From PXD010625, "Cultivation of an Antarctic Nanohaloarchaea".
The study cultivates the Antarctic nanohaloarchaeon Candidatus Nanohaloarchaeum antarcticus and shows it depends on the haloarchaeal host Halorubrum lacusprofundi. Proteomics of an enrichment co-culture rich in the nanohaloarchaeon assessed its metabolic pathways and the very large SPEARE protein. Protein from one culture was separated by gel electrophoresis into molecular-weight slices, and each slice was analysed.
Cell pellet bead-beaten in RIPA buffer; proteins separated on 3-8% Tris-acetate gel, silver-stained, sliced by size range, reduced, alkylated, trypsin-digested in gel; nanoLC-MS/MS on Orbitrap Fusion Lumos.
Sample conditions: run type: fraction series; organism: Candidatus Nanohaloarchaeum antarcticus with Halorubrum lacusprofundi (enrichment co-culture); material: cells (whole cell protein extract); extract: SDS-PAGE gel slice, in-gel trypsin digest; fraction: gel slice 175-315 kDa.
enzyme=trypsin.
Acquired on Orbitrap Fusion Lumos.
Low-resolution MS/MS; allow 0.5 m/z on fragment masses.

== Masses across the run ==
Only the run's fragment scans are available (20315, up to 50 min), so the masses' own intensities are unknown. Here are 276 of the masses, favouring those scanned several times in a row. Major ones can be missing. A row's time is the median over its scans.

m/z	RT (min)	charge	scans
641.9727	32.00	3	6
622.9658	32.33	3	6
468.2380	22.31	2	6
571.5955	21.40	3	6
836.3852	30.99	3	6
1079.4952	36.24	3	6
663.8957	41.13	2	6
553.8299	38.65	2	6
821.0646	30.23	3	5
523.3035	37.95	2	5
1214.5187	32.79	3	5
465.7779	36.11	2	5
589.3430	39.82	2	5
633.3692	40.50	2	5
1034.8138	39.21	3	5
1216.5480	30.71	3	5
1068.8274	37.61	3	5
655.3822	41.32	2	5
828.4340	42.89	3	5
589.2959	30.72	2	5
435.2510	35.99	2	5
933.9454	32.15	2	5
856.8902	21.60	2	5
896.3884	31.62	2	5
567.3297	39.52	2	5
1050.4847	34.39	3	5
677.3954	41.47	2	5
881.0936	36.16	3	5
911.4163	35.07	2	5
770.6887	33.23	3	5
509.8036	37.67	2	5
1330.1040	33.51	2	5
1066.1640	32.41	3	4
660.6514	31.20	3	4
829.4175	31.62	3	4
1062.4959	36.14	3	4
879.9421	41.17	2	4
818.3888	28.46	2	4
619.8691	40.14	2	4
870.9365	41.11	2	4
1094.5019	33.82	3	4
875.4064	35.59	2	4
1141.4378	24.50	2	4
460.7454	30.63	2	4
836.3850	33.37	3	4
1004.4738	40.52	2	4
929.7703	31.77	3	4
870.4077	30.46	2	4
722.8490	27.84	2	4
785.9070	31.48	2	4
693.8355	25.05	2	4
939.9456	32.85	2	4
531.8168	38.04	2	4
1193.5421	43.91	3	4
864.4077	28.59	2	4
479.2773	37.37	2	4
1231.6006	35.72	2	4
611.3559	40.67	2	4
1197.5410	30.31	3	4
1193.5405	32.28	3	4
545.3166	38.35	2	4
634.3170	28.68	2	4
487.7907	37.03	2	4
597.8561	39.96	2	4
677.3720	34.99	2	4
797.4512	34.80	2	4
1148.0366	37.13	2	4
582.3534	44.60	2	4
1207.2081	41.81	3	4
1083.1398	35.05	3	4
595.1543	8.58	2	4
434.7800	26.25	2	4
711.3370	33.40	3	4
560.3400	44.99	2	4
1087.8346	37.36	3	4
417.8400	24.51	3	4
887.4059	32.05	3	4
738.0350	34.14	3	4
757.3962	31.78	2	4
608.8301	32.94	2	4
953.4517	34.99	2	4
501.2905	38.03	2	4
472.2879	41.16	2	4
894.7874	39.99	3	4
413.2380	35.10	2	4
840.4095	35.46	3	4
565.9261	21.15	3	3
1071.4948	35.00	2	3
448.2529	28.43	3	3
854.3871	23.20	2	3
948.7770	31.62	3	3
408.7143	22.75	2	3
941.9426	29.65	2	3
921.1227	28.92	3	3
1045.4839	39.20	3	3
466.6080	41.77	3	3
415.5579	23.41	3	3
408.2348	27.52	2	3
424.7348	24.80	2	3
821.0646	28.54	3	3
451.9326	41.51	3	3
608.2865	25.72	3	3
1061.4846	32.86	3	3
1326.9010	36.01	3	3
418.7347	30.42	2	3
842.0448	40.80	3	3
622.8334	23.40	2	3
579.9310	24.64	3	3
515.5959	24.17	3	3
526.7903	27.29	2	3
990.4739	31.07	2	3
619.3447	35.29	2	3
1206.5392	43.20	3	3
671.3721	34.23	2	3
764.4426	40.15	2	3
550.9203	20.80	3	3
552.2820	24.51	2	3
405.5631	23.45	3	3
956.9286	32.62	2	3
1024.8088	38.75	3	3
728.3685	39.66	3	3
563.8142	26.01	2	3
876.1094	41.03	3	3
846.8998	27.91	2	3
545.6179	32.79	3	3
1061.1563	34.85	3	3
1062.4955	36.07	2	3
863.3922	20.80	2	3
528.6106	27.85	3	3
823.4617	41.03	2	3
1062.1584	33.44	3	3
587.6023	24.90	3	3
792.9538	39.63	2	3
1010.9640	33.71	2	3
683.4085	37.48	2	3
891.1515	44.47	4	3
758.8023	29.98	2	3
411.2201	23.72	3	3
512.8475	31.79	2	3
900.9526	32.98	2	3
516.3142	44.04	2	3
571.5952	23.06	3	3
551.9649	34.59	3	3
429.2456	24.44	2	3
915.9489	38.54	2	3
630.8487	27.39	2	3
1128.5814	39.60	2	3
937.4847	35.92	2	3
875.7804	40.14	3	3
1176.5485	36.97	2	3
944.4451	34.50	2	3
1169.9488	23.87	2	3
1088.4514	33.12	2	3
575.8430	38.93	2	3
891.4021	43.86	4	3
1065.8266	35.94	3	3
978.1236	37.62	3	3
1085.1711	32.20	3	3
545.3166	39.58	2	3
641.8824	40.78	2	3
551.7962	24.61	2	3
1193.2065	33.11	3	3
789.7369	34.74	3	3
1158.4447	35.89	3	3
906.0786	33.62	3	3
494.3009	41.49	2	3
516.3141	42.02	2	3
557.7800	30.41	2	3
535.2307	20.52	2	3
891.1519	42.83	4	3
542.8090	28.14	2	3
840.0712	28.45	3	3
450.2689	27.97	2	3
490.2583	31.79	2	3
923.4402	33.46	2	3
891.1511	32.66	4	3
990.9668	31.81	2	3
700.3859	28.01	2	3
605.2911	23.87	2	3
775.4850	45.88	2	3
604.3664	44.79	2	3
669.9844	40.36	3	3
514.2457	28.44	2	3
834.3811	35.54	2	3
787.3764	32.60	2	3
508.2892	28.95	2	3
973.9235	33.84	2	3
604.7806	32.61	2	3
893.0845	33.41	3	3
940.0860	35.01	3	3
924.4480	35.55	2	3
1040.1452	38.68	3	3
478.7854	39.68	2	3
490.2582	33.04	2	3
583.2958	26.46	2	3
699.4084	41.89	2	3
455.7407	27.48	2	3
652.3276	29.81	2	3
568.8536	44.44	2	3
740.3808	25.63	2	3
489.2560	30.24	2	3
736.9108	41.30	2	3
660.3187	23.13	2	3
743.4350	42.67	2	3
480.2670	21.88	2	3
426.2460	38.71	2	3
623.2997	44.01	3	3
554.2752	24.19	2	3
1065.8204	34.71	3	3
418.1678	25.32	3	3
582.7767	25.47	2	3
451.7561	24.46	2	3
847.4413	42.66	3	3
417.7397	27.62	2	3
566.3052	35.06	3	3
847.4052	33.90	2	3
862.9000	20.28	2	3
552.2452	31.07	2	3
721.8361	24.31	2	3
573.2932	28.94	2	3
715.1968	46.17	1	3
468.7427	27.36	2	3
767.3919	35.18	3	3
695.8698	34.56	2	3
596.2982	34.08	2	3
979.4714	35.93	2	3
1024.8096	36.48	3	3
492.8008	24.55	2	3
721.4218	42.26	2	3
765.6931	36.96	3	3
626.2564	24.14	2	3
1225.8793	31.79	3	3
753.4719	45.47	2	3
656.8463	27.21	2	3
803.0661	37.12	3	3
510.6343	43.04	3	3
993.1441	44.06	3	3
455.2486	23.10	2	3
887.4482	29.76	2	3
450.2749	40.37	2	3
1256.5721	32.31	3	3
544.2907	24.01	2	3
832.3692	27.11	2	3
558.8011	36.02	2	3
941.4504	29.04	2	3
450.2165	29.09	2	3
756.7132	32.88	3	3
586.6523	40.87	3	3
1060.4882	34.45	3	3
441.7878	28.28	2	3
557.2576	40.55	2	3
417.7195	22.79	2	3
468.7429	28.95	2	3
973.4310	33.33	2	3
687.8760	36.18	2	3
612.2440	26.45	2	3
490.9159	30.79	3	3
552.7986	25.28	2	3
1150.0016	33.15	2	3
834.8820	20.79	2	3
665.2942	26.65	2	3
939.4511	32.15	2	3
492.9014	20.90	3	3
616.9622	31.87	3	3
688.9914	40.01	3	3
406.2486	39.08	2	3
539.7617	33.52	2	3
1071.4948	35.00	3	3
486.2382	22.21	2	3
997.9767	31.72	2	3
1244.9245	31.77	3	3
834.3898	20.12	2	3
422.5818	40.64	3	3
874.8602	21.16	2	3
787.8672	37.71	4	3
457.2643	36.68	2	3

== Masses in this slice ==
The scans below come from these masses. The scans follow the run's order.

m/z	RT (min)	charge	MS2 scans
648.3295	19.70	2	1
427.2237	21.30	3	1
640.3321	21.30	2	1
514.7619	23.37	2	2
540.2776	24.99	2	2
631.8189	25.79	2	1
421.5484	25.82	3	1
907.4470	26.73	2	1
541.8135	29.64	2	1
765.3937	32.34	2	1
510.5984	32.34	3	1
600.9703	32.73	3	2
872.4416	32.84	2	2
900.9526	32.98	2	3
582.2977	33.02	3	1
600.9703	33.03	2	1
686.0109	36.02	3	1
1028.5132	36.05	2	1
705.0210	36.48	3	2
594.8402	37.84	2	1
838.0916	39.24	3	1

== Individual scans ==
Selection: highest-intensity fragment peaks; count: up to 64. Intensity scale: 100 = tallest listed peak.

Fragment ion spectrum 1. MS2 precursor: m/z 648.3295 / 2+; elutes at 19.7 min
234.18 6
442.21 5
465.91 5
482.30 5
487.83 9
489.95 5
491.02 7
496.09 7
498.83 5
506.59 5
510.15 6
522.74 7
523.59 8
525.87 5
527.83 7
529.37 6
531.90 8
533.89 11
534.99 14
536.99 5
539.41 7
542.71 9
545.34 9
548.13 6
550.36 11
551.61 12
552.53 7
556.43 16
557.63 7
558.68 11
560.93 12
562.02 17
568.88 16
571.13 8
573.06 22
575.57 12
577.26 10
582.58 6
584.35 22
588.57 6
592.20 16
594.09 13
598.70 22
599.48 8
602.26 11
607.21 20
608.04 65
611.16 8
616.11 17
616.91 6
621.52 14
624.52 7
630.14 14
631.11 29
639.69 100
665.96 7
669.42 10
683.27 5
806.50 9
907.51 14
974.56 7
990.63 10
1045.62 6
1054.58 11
Peptide call: QLM(+15.99)THINHASK
Chance of being right: 99%
Fragment matches: 234.18 = y2, 442.21 = y4, 527.83 = y9^2, 539.41 = y5-NH3, 556.43 = y5, 575.57 = b10^2 or y10-H2O^2, 584.35 = y10^2, 639.69 = p-H2O^2, 669.42 = y6, 806.50 = y7, 907.51 = y8, 974.56 = b8-NH3, 1045.62 = b9-NH3, 1054.58 = y9

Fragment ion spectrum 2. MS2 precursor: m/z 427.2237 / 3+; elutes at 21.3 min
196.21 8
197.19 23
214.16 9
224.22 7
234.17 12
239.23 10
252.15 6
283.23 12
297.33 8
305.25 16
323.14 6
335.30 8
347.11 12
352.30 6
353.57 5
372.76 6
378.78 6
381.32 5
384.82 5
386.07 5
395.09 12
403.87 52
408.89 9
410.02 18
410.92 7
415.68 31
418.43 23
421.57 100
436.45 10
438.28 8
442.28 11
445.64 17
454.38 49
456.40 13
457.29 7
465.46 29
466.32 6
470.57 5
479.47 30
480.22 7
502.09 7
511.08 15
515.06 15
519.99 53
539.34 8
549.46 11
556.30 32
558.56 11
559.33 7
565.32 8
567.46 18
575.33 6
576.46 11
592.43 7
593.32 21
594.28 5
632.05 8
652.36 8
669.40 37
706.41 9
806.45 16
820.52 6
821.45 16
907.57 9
Relative to scan 1, this peptide measures about 16.00 Da lighter. The peaks in common include scan 1's y2, y4, y5, y6, y7 and y8. Moved by the same mass, divided by the ion's charge: that scan's y9^2 to 519.99, y10^2 to 576.46.
Peptide call: QLMTHINHASK
Chance of being right: 99%
Fragment matches: 214.16 = a2, 234.17 = y2, 305.25 = y3, 335.30 = y6^2, 347.11 = y9^3, 403.87 = y7^2, 421.57 = p-H2O^3, 442.28 = y4, 454.38 = y8^2, 479.47 = b8-H2O^2, 519.99 = y9^2, 556.30 = y5, 567.46 = b10^2 or y10-H2O^2, 576.46 = y10^2, 593.32 = b5-H2O, 652.36 = y6-NH3, 669.40 = y6, 706.41 = b6-H2O, 806.45 = y7, 820.52 = b7-H2O, 821.45 = b7-NH3, 907.57 = y8

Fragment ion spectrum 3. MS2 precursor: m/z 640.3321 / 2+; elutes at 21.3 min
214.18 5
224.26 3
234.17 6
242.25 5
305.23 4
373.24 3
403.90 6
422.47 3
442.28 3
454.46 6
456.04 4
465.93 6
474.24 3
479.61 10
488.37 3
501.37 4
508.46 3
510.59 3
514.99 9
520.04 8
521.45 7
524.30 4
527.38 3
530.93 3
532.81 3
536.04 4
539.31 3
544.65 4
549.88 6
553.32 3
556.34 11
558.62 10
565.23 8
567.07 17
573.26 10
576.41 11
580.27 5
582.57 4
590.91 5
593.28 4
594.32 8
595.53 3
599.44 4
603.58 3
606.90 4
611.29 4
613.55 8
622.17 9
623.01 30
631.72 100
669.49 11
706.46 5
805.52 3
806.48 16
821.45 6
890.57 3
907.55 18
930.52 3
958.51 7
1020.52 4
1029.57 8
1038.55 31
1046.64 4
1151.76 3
Same neutral mass as scan 2, at another charge and at about the same time. The peaks in common include that scan's y2, y3, y4, y5, y6, y7, y8 and y10^2.
Peptide call: QLMTHINHASK
Chance of being right: 99%
Fragment matches: 214.18 = a2, 224.26 = b2-H2O, 234.17 = y2, 242.25 = b2, 305.23 = y3, 373.24 = b3, 442.28 = y4, 474.24 = b4, 514.99 = b9-H2O^2, 539.31 = y5-NH3, 556.34 = y5, 576.41 = y10^2, 593.28 = b5-H2O, 594.32 = b5-NH3, 611.29 = b5, 631.72 = p-H2O^2, 669.49 = y6, 706.46 = b6-H2O, 806.48 = y7, 821.45 = b7-NH3, 890.57 = y8-NH3, 907.55 = y8, 958.51 = b8-NH3, 1020.52 = y9-H2O, 1029.57 = b9-NH3, 1038.55 = y9, 1046.64 = b9, 1151.76 = y10

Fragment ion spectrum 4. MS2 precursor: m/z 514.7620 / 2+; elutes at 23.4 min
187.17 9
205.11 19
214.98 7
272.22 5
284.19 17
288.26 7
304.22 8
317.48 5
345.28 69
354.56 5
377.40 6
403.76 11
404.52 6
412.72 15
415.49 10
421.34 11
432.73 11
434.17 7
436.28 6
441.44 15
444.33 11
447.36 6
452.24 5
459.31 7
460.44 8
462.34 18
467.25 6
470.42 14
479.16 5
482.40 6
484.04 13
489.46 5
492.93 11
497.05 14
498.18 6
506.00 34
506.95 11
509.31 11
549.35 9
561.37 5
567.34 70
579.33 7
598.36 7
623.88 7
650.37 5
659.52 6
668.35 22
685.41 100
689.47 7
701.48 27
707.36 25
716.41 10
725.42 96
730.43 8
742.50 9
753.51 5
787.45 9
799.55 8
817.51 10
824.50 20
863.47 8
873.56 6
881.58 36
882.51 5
Peptide call: FGVGTPADHK
Chance of being right: 99%
Fragment matches: 187.17 = b2-H2O, 205.11 = b2, 284.19 = y2, 304.22 = b3, 412.72 = y8^2, 441.44 = y9^2, 444.33 = b5-H2O, 452.24 = y4-H2O, 462.34 = b5, 470.42 = y4, 506.00 = p-H2O^2, 549.35 = y5-H2O, 567.34 = y5, 650.37 = y6-H2O, 668.35 = y6, 707.36 = y7-H2O, 725.42 = y7, 824.50 = y8, 863.47 = y9-H2O, 881.58 = y9, 882.51 = b9

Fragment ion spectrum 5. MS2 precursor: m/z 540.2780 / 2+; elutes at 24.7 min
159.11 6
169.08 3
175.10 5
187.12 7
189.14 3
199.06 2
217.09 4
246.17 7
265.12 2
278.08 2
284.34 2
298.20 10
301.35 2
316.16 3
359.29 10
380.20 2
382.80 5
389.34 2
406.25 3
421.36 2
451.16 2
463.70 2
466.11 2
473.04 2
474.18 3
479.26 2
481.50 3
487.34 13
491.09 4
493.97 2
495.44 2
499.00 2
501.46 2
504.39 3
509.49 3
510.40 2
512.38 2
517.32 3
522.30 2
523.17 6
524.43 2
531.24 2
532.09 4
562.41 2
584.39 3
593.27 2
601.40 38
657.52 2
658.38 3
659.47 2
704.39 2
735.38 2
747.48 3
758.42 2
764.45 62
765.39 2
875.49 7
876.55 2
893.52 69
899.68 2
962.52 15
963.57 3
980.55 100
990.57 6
Peptide call: VSEYNQLAR
Chance of being right: 99%
Fragment matches: 159.11 = a2, 169.08 = b2-H2O, 175.10 = y1, 187.12 = b2, 246.17 = y2, 298.20 = b3-H2O, 316.16 = b3, 359.29 = y3, 382.80 = y6^2, 479.26 = b4, 487.34 = y4, 584.39 = y5-NH3, 593.27 = b5, 601.40 = y5, 704.39 = b6-NH3, 747.48 = y6-NH3, 764.45 = y6, 765.39 = y6 isotope, 875.49 = y7-H2O, 893.52 = y7, 962.52 = y8-H2O, 980.55 = y8

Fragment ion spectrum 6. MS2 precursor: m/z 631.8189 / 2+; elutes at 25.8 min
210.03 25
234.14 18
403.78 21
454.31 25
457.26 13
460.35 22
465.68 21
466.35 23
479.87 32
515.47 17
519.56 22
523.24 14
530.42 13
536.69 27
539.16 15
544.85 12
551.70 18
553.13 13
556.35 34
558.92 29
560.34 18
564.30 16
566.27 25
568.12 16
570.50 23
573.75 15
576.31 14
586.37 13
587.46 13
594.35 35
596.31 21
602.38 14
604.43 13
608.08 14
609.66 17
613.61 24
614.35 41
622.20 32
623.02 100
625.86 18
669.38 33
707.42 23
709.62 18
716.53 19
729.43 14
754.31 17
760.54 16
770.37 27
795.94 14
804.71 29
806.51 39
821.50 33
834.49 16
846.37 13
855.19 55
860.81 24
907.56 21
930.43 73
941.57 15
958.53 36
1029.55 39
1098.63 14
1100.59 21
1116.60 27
Against scan 2, this peptide measures about 17.03 Da lighter. Shared peaks include that scan's y2, y5, y6, y7, y7^2, y8 and y8^2.
Peptide call: (-17.03)-QLMTHINHASK
Chance of being right: 99%
Fragment matches: 234.14 = y2, 403.78 = y7^2, 454.31 = y8^2, 457.26 = b4, 479.87 = b8^2, 556.35 = y5, 576.31 = b5-H2O, 594.35 = b5, 623.02 = p-H2O^2, 669.38 = y6, 707.42 = b6, 806.51 = y7, 821.50 = b7, 907.56 = y8, 941.57 = b8-NH3, 958.53 = b8, 1029.55 = b9, 1098.63 = b10-H2O, 1116.60 = b10

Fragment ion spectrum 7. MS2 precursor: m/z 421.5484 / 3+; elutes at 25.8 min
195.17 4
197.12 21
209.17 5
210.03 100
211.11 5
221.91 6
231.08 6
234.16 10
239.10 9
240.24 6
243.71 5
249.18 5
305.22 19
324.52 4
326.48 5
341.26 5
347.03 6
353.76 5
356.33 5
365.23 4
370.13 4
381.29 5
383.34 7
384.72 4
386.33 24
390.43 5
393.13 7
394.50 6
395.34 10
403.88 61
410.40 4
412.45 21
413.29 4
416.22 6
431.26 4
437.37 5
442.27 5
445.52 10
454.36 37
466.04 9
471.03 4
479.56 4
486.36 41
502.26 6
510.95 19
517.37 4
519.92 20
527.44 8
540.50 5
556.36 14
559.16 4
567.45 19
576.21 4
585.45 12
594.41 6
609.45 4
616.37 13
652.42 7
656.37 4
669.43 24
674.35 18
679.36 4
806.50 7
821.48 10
Same neutral mass as scan 6, at another charge and at about the same time. Recurring here: scan 6's b5, b7, y2, y5, y6, y7, y7^2 and y8^2.
Peptide call: (-17.03)-QLMTHINHASK
Chance of being right: 99%
Fragment matches: 197.12 = a2, 234.16 = y2, 305.22 = y3, 356.33 = b3, 403.88 = y7^2, 442.27 = y4, 445.52 = y8-H2O^2, 454.36 = y8^2, 510.95 = y9-H2O^2, 519.92 = y9^2, 556.36 = y5, 567.45 = y10-H2O^2, 594.41 = b5, 669.43 = y6, 806.50 = y7, 821.48 = b7

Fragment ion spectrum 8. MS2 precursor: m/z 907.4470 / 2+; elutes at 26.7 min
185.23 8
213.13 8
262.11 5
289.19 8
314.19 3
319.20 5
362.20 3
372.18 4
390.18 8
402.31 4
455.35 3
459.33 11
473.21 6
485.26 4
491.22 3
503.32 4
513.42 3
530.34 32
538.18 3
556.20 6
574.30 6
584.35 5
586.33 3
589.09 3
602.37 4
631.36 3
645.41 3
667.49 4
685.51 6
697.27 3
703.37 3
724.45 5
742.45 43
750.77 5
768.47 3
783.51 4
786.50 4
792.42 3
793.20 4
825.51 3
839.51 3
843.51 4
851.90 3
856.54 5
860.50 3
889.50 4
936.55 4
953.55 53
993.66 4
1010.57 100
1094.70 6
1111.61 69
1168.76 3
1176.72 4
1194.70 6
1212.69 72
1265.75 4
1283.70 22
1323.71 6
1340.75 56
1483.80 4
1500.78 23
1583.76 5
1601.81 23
Peptide call: LVTC(+57.02)GATTGPNPDAGLNR
Chance of being right: 99%
Fragment matches: 185.23 = a2, 213.13 = b2, 289.19 = y2, 314.19 = b3, 402.31 = y3, 459.33 = y4, 503.32 = a5, 530.34 = y5, 574.30 = a6, 584.35 = b6-H2O, 602.37 = b6, 645.41 = y6, 685.51 = b7-H2O, 703.37 = b7, 724.45 = y7-H2O, 742.45 = y7, 786.50 = b8-H2O, 839.51 = y8-NH3, 843.51 = b9-H2O, 856.54 = y8, 936.55 = y9-NH3, 953.55 = y9, 1010.57 = y10, 1111.61 = y11, 1194.70 = y12-H2O, 1212.69 = y12, 1265.75 = y13-H2O, 1283.70 = y13, 1323.71 = y14-NH3, 1340.75 = y14, 1483.80 = y15-NH3, 1500.78 = y15, 1583.76 = y16-H2O, 1601.81 = y16

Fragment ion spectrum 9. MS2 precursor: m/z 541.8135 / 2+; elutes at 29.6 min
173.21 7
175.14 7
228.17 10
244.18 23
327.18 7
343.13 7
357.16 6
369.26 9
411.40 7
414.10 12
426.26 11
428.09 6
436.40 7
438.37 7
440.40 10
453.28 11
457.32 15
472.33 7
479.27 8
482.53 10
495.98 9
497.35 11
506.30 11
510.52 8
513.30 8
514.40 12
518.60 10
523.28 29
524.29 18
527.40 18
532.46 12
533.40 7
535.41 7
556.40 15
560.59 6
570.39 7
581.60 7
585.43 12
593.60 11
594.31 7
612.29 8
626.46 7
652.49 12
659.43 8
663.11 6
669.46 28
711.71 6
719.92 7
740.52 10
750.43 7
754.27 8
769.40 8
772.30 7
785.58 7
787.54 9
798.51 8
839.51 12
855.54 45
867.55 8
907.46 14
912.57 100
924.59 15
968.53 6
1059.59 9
Peptide call: (+57.02)-LGGELVNVPK
Chance of being right: 85%
Fragment matches: 228.17 = b2, 244.18 = y2, 343.13 = y3, 414.10 = b4, 457.32 = y4, 527.40 = b5, 556.40 = y5, 626.46 = b6, 669.46 = y6, 740.52 = b7, 798.51 = y7, 839.51 = b8, 855.54 = y8, 912.57 = y9

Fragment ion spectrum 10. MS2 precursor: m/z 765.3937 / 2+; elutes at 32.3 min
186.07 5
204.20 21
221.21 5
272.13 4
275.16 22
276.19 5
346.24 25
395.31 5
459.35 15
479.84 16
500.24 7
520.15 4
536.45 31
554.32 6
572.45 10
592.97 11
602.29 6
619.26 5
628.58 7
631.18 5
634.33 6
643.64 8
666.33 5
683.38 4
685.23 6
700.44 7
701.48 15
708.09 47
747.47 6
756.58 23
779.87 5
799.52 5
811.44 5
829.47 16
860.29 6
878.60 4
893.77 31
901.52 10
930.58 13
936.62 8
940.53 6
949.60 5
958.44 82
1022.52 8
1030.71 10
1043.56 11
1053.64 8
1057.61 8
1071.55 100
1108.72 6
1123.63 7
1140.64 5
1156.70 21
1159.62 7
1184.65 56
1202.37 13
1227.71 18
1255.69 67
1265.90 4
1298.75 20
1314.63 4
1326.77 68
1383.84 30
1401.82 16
Peptide call: DRVEEAEELLAAGK
Chance of being right: 99%
Fragment matches: 204.20 = y2, 272.13 = b2, 275.16 = y3, 346.24 = y4, 459.35 = y5, 479.84 = b8^2, 500.24 = b4, 536.45 = b9^2, 572.45 = y6, 592.97 = b10^2, 700.44 = b6, 701.48 = y7, 708.09 = y13^2, 756.58 = p-H2O^2, 811.44 = b7-H2O, 829.47 = b7, 901.52 = y9, 940.53 = b8-H2O, 958.44 = b8, 1030.71 = y10, 1043.56 = a9, 1053.64 = b9-H2O, 1071.55 = b9, 1156.70 = a10, 1159.62 = y11, 1184.65 = b10, 1227.71 = a11, 1255.69 = b11, 1298.75 = a12, 1326.77 = b12, 1383.84 = b13

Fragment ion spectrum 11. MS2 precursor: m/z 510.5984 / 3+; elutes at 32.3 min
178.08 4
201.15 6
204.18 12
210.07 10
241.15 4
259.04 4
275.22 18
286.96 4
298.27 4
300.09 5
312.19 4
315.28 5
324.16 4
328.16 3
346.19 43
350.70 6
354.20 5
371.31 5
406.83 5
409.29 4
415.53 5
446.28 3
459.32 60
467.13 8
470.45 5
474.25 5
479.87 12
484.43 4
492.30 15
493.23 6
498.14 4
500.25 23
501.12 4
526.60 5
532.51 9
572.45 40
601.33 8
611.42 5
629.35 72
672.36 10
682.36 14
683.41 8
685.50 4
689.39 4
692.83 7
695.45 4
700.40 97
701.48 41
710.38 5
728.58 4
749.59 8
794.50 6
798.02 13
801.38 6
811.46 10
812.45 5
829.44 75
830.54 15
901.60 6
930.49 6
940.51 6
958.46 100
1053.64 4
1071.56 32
Same neutral mass as scan 10, at another charge and at about the same time. Recurring here: that scan's b8^2, b9, y2, y3, y4, y5, y6 and y9.
Peptide call: DRVEEAEELLAAGK
Chance of being right: 99%
Fragment matches: 204.18 = y2, 275.22 = y3, 315.28 = b5^2, 346.19 = y4, 354.20 = b3-NH3, 371.31 = b3, 459.32 = y5, 479.87 = b8^2, 500.25 = b4, 501.12 = b4 isotope, 572.45 = y6, 601.33 = a5, 611.42 = b5-H2O, 629.35 = b5, 672.36 = a6, 682.36 = b6-H2O, 700.40 = b6, 811.46 = b7-H2O, 812.45 = b7-H2O isotope, 829.44 = b7, 901.60 = y9, 958.46 = b8, 1071.56 = b9

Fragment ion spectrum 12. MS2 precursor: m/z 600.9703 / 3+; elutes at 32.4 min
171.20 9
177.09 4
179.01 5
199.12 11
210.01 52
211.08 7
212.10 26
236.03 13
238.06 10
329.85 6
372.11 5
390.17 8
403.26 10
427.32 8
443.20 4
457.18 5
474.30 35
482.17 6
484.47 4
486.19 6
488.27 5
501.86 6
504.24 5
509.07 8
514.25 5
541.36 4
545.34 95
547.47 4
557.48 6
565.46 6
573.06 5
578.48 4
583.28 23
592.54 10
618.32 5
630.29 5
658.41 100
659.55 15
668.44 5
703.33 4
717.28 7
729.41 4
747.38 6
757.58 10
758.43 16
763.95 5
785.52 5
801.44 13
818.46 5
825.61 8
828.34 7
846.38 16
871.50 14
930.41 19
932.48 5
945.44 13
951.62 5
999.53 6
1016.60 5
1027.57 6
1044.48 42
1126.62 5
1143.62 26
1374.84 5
Peptide call: VVVESD(+57.02)DENVIAAVER
Chance of being right: 30%
Alternative assignments: VVVESDD(+57.02)ENVIAAVER (15%); VVVE(+57.02)SDDENVIAAVER (15%); (+57.02)-VVVESDDENVIAAVER (10%)
Fragment matches for the first candidate: 171.20 = a2, 199.12 = b2, 238.06 = y4^2, 329.85 = y6^2, 403.26 = y3, 427.32 = b4, 474.30 = y4, 545.34 = y5, 658.41 = y6, 659.55 = y6 isotope, 668.44 = b6-H2O, 757.58 = y7, 801.44 = b7, 871.50 = y8, 930.41 = b8, 1044.48 = b9, 1143.62 = b10

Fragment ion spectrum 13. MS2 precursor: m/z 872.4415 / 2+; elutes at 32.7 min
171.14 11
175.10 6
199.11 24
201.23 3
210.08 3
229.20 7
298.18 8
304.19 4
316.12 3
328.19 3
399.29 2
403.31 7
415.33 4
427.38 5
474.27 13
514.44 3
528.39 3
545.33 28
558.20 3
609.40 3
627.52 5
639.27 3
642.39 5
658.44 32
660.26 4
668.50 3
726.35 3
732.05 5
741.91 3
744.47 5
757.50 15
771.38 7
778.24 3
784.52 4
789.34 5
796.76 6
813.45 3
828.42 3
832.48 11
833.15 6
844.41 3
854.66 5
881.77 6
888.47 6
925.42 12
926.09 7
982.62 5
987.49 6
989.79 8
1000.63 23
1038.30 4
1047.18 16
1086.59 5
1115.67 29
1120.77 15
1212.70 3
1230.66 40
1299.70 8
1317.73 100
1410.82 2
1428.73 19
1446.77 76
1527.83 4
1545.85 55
Peptide call: VVVESDDENVIAAVER
Chance of being right: 99%
Fragment matches: 171.14 = a2, 175.10 = y1, 199.11 = b2, 298.18 = b3, 304.19 = y2, 399.29 = a4, 403.31 = y3, 427.38 = b4, 474.27 = y4, 514.44 = b5, 528.39 = y5-NH3, 545.33 = y5, 658.44 = y6, 726.35 = b7-H2O, 744.47 = b7, 757.50 = y7, 982.62 = y9-H2O, 987.49 = b9, 1000.63 = y9, 1086.59 = b10, 1115.67 = y10, 1212.70 = y11-H2O, 1230.66 = y11, 1299.70 = y12-H2O, 1317.73 = y12, 1428.73 = y13-H2O, 1446.77 = y13, 1527.83 = y14-H2O, 1545.85 = y14

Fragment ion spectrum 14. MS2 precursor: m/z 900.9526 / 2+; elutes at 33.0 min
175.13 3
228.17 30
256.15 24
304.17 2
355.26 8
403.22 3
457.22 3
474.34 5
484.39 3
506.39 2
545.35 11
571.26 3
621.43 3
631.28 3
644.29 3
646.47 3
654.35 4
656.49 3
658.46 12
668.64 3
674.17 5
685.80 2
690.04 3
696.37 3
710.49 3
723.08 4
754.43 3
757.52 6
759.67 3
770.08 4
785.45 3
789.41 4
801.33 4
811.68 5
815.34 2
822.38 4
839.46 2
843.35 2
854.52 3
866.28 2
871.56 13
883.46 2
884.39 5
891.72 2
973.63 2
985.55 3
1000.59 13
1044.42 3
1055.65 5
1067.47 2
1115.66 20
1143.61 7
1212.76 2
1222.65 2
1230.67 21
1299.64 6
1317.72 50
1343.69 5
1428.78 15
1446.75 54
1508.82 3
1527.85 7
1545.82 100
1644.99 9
Relative to scan 13, the neutral mass is about 57.02 Da heavier. Shared peaks include that scan's y6, y7, y9, y10, y11, y12, y13 and y14. Shifted by that mass: that scan's b2 to 256.15, b3 to 355.26, b4 to 484.39, b5 to 571.26, b7 to 801.33.
Peptide call: (+57.02)-VVVESDDENVIAAVER
Chance of being right: 85%
Fragment matches: 175.13 = y1, 228.17 = a2, 256.15 = b2, 304.17 = y2, 355.26 = b3, 403.22 = y3, 457.22 = y4-NH3, 474.34 = y4, 484.39 = b4, 545.35 = y5, 571.26 = b5, 658.46 = y6, 757.52 = y7, 801.33 = b7, 854.52 = y8-NH3, 871.56 = y8, 1000.59 = y9, 1044.42 = b9, 1115.66 = y10, 1143.61 = b10, 1212.76 = y11-H2O, 1230.67 = y11, 1299.64 = y12-H2O, 1317.72 = y12, 1428.78 = y13-H2O, 1446.75 = y13, 1527.85 = y14-H2O, 1545.82 = y14, 1644.99 = y15

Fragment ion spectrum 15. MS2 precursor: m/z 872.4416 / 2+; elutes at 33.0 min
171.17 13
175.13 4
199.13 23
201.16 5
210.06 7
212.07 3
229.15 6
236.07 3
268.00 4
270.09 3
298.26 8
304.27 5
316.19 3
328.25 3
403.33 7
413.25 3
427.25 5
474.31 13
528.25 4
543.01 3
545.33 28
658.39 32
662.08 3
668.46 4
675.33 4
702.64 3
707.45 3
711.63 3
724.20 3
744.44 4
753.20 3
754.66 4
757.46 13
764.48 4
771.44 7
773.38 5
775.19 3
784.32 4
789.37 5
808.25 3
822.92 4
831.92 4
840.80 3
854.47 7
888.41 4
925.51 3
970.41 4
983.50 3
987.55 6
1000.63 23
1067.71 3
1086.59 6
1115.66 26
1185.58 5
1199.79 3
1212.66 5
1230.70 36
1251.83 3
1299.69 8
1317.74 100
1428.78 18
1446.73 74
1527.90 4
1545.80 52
Same precursor as scan 13 and at about the same time. The peaks in common include that scan's y6, y7, y9, y10, y11, y12, y13 and y14.
Peptide call: VVVESDDENVIAAVER
Chance of being right: 99%
Fragment matches: 171.17 = a2, 175.13 = y1, 199.13 = b2, 298.26 = b3, 304.27 = y2, 403.33 = y3, 427.25 = b4, 474.31 = y4, 528.25 = y5-NH3, 545.33 = y5, 658.39 = y6, 744.44 = b7, 757.46 = y7, 822.92 = y15^2, 854.47 = y8-NH3, 970.41 = b9-NH3, 983.50 = y9-NH3, 987.55 = b9, 1000.63 = y9, 1086.59 = b10, 1115.66 = y10, 1199.79 = b11, 1212.66 = y11-H2O, 1230.70 = y11, 1299.69 = y12-H2O, 1317.74 = y12, 1428.78 = y13-H2O, 1446.73 = y13, 1527.90 = y14-H2O, 1545.80 = y14

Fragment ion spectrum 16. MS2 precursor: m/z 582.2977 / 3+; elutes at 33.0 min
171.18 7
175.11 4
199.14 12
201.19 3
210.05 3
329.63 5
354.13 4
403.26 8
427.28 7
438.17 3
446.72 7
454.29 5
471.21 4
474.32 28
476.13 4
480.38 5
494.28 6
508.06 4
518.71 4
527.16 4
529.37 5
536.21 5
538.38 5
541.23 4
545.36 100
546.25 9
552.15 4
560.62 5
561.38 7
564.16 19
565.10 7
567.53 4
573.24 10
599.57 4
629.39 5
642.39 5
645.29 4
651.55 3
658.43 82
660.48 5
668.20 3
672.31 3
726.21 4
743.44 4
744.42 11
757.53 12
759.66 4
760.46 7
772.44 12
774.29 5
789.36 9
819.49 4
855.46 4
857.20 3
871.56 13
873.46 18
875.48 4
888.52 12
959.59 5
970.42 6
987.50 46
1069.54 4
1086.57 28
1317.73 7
Peptide call: VVVESDDENVIAAVER selected as M+1
Chance of being right: 99%
Fragment matches: 171.18 = a2, 175.11 = y1, 199.14 = b2, 403.26 = y3, 427.28 = b4, 474.32 = y4, 494.28 = b9^2, 545.36 = y5, 546.25 = y5 isotope, 629.39 = b6, 658.43 = y6, 744.42 = b7, 757.53 = y7, 855.46 = b8-H2O, 871.56 = y8, 873.46 = b8, 970.42 = b9-NH3, 987.50 = b9, 1069.54 = b10-NH3, 1086.57 = b10, 1317.73 = y12

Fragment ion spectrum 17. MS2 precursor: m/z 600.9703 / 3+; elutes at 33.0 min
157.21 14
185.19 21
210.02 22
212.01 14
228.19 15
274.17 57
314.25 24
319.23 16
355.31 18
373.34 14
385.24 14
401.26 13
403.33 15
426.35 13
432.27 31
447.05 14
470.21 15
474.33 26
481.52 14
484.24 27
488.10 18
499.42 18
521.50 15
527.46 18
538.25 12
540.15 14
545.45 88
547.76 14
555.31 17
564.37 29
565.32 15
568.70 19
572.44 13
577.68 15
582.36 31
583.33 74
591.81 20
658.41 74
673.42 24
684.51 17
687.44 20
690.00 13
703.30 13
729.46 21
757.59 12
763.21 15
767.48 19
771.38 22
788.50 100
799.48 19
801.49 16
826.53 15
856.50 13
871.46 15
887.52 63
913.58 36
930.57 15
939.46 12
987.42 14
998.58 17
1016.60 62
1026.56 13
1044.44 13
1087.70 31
Same neutral mass as scan 14, at another charge and at about the same time. Shared peaks include that scan's b7, b9, y3, y4, y5, y6, y7 and y8.
Peptide call: (+57.02)-VVVESDDENVIAAVER
Chance of being right: 85%
Fragment matches: 157.21 = b1 or y1-H2O, 228.19 = a2, 355.31 = b3, 385.24 = y3-H2O, 403.33 = y3, 474.33 = y4, 484.24 = b4, 545.45 = y5, 572.44 = b10^2, 658.41 = y6, 757.59 = y7, 801.49 = b7, 871.46 = y8, 930.57 = b8, 1044.44 = b9

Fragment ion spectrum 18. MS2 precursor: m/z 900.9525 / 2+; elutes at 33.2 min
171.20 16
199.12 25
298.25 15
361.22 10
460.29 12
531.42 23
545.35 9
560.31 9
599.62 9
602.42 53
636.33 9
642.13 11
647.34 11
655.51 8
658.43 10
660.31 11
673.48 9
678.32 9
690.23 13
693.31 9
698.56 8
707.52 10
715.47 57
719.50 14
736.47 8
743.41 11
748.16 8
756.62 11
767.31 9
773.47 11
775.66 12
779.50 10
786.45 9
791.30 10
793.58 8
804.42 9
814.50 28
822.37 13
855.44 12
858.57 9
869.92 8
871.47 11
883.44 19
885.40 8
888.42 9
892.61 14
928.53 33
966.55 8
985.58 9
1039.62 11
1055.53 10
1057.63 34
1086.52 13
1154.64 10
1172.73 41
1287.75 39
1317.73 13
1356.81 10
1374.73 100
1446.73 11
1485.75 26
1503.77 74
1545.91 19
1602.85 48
Compared with scan 15, this peptide measures about 57.02 Da heavier. Shared peaks include that scan's b2, b3 and b10. Moved by the same mass: scan 15's y2 to 361.22, y3 to 460.29, y4 to 531.42, y5 to 602.42, y6 to 715.47.
Peptide call: VVVESDDENVIAAVE(+57.02)R
Chance of being right: 75%
Fragment matches: 171.20 = a2, 199.12 = b2, 298.25 = b3, 361.22 = y2, 460.29 = y3, 531.42 = y4, 602.42 = y5, 715.47 = y6, 814.50 = y7, 855.44 = b8-H2O, 928.53 = y8, 1039.62 = y9-H2O, 1057.63 = y9, 1086.52 = b10, 1154.64 = y10-H2O, 1172.73 = y10, 1287.75 = y11, 1374.73 = y12, 1485.75 = y13-H2O, 1503.77 = y13, 1602.85 = y14

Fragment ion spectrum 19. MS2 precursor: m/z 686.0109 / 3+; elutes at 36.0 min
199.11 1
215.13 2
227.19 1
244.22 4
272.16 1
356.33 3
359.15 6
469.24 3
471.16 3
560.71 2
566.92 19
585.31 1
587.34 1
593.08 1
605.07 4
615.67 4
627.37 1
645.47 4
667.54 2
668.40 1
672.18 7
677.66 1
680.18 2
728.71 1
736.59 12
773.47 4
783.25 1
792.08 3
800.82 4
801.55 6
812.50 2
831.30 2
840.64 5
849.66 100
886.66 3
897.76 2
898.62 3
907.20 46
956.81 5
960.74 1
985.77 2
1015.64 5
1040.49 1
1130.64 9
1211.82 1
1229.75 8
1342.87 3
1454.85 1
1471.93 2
Peptide call: SGVDPEEIVDELQGTRSPK
Chance of being right: 99%
Fragment matches: 359.15 = b4, 566.92 = y15^3, 585.31 = b6, 605.07 = y16^3, 615.67 = y11^2, 645.47 = y6, 672.18 = y12^2, 736.59 = y13^2, 773.47 = y7, 792.08 = y14-H2O^2, 840.64 = y15-H2O^2, 849.66 = y15^2, 886.66 = y8, 907.20 = y16^2 or b17^2, 956.81 = y17^2, 1015.64 = y9, 1130.64 = y10, 1229.75 = y11, 1342.87 = y12, 1471.93 = y13

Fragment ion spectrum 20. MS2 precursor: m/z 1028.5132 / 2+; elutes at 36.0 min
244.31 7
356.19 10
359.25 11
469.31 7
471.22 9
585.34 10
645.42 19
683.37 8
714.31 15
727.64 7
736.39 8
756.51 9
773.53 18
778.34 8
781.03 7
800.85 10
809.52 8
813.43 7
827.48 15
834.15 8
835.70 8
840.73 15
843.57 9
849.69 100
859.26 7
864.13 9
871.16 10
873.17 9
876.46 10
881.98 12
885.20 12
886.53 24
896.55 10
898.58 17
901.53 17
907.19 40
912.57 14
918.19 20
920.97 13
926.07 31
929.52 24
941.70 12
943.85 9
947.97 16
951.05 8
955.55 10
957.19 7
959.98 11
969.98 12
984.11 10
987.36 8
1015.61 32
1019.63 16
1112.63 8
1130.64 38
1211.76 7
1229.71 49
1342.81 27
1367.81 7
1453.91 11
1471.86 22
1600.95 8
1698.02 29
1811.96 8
Same neutral mass as scan 19, at another charge and at about the same time. The peaks in common include scan 19's y8, y9, y10, y11, y12, y13, y13^2 and y15^2.
Peptide call: SGVDPEEIVDELQGTRSPK
Chance of being right: 99%
Fragment matches: 359.25 = b4, 469.31 = y4-H2O, 585.34 = b6, 645.42 = y6, 714.31 = b7, 727.64 = y13-H2O^2, 736.39 = y13^2, 756.51 = y7-NH3, 773.53 = y7, 809.52 = b8-H2O, 827.48 = b8, 840.73 = y15-H2O^2, 849.69 = y15^2, 886.53 = y8, 907.19 = y16^2 or b17^2, 955.55 = b18^2, 1015.61 = y9, 1019.63 = p-H2O^2, 1112.63 = y10-H2O, 1130.64 = y10, 1211.76 = y11-H2O, 1229.71 = y11, 1342.81 = y12, 1453.91 = y13-H2O, 1471.86 = y13, 1600.95 = y14, 1698.02 = y15

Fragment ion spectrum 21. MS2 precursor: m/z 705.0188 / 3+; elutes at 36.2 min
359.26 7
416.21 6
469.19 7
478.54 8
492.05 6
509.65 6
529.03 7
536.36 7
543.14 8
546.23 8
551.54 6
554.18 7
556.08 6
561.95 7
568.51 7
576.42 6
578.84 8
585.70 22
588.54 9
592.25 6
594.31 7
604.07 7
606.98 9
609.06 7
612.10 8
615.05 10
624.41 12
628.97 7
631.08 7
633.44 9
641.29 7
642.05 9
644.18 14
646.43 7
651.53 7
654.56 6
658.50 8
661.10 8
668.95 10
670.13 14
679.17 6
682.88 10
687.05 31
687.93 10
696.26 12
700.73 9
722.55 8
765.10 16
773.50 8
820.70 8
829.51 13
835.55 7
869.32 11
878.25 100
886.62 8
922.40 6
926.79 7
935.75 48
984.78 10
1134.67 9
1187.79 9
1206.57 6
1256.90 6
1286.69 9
Relative to scan 20, this peptide measures about 57.02 Da heavier. Shared peaks include scan 20's b4, y7 and y8. Moved by the same mass, divided by the ion's charge: scan 20's y10 to 1187.79, y11 to 1286.69, y13^2 to 765.10, y15^2 to 878.25.
Peptide call: SGVDPEEIVDE(+57.02)LQGTRSPK
Chance of being right: 50%
Alternative assignments: SGVDPEEIVD(+57.02)ELQGTRSPK (35%)
Fragment matches for the first candidate: 359.26 = b4, 588.54 = y5, 624.41 = y16^3, 644.18 = y11^2, 700.73 = y12^2, 765.10 = y13^2, 773.50 = y7, 829.51 = y14^2, 869.32 = y15-H2O^2, 878.25 = y15^2, 886.62 = y8, 935.75 = y16^2 or b17^2, 1187.79 = y10, 1286.69 = y11

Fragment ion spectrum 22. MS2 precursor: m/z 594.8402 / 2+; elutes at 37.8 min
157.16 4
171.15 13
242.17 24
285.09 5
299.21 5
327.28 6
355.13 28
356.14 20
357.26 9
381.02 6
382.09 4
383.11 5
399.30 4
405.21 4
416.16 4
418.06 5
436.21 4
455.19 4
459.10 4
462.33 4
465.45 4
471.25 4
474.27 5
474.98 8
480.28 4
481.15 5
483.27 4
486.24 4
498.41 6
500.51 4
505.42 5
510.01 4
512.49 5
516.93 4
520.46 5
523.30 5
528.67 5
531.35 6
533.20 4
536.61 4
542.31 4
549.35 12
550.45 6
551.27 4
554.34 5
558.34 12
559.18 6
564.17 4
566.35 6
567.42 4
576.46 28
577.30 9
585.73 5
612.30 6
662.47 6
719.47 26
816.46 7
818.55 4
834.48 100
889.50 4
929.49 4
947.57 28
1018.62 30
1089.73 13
Peptide call: VAALN(+0.98)GLNRLF
Chance of being right: 99%
Fragment matches: 171.15 = b2, 242.17 = b3, 327.28 = a4, 355.13 = b4, 474.27 = y8^2, 531.35 = y4-H2O, 549.35 = y4, 550.45 = y4 isotope, 662.47 = y5, 719.47 = y6, 816.46 = y7-H2O, 834.48 = y7, 947.57 = y8, 1018.62 = y9, 1089.73 = y10

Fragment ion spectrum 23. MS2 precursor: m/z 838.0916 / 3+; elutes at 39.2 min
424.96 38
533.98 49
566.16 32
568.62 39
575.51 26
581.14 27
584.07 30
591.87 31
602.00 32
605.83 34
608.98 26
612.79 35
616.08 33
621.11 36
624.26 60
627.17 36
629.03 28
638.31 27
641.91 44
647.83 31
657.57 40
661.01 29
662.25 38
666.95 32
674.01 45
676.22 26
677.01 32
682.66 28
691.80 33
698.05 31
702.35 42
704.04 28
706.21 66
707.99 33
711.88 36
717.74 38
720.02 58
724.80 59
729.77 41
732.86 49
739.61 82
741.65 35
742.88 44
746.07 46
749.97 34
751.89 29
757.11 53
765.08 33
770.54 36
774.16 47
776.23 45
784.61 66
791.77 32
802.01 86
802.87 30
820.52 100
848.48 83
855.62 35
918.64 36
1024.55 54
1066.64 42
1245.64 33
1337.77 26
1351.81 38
Peptide call: IVDPRDLAADLGDLEAPGLEM(+15.99)GTK
Chance of being right: 80%
Fragment matches: 533.98 = b10^2, 581.14 = y5 or b5, 676.22 = b13^2 or y6-H2O, 732.86 = b14^2, 848.48 = y8, 1066.64 = b10, 1351.81 = b13

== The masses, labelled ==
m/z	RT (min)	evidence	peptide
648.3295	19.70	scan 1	QLM(+15.99)THINHASK
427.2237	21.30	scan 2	QLMTHINHASK
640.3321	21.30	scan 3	QLMTHINHASK
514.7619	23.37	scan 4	FGVGTPADHK
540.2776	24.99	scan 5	VSEYNQLAR
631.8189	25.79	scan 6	(-17.03)-QLMTHINHASK
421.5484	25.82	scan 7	(-17.03)-QLMTHINHASK
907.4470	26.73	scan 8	LVTC(+57.02)GATTGPNPDAGLNR
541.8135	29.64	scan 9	(+57.02)-LGGELVNVPK
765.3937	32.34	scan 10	DRVEEAEELLAAGK
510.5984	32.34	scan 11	DRVEEAEELLAAGK
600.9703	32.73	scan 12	VVVESD(+57.02)DENVIAAVER (only a guess)
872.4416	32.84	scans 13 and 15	VVVESDDENVIAAVER
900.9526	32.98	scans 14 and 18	(+57.02)-VVVESDDENVIAAVER
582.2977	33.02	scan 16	VVVESDDENVIAAVER selected as M+1
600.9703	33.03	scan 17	(+57.02)-VVVESDDENVIAAVER
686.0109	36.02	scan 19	SGVDPEEIVDELQGTRSPK
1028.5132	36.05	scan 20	SGVDPEEIVDELQGTRSPK
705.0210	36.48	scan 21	SGVDPEEIVDE(+57.02)LQGTRSPK (site uncertain)
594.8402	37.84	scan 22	VAALN(+0.98)GLNRLF
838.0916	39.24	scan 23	IVDPRDLAADLGDLEAPGLEM(+15.99)GTK (uncertain)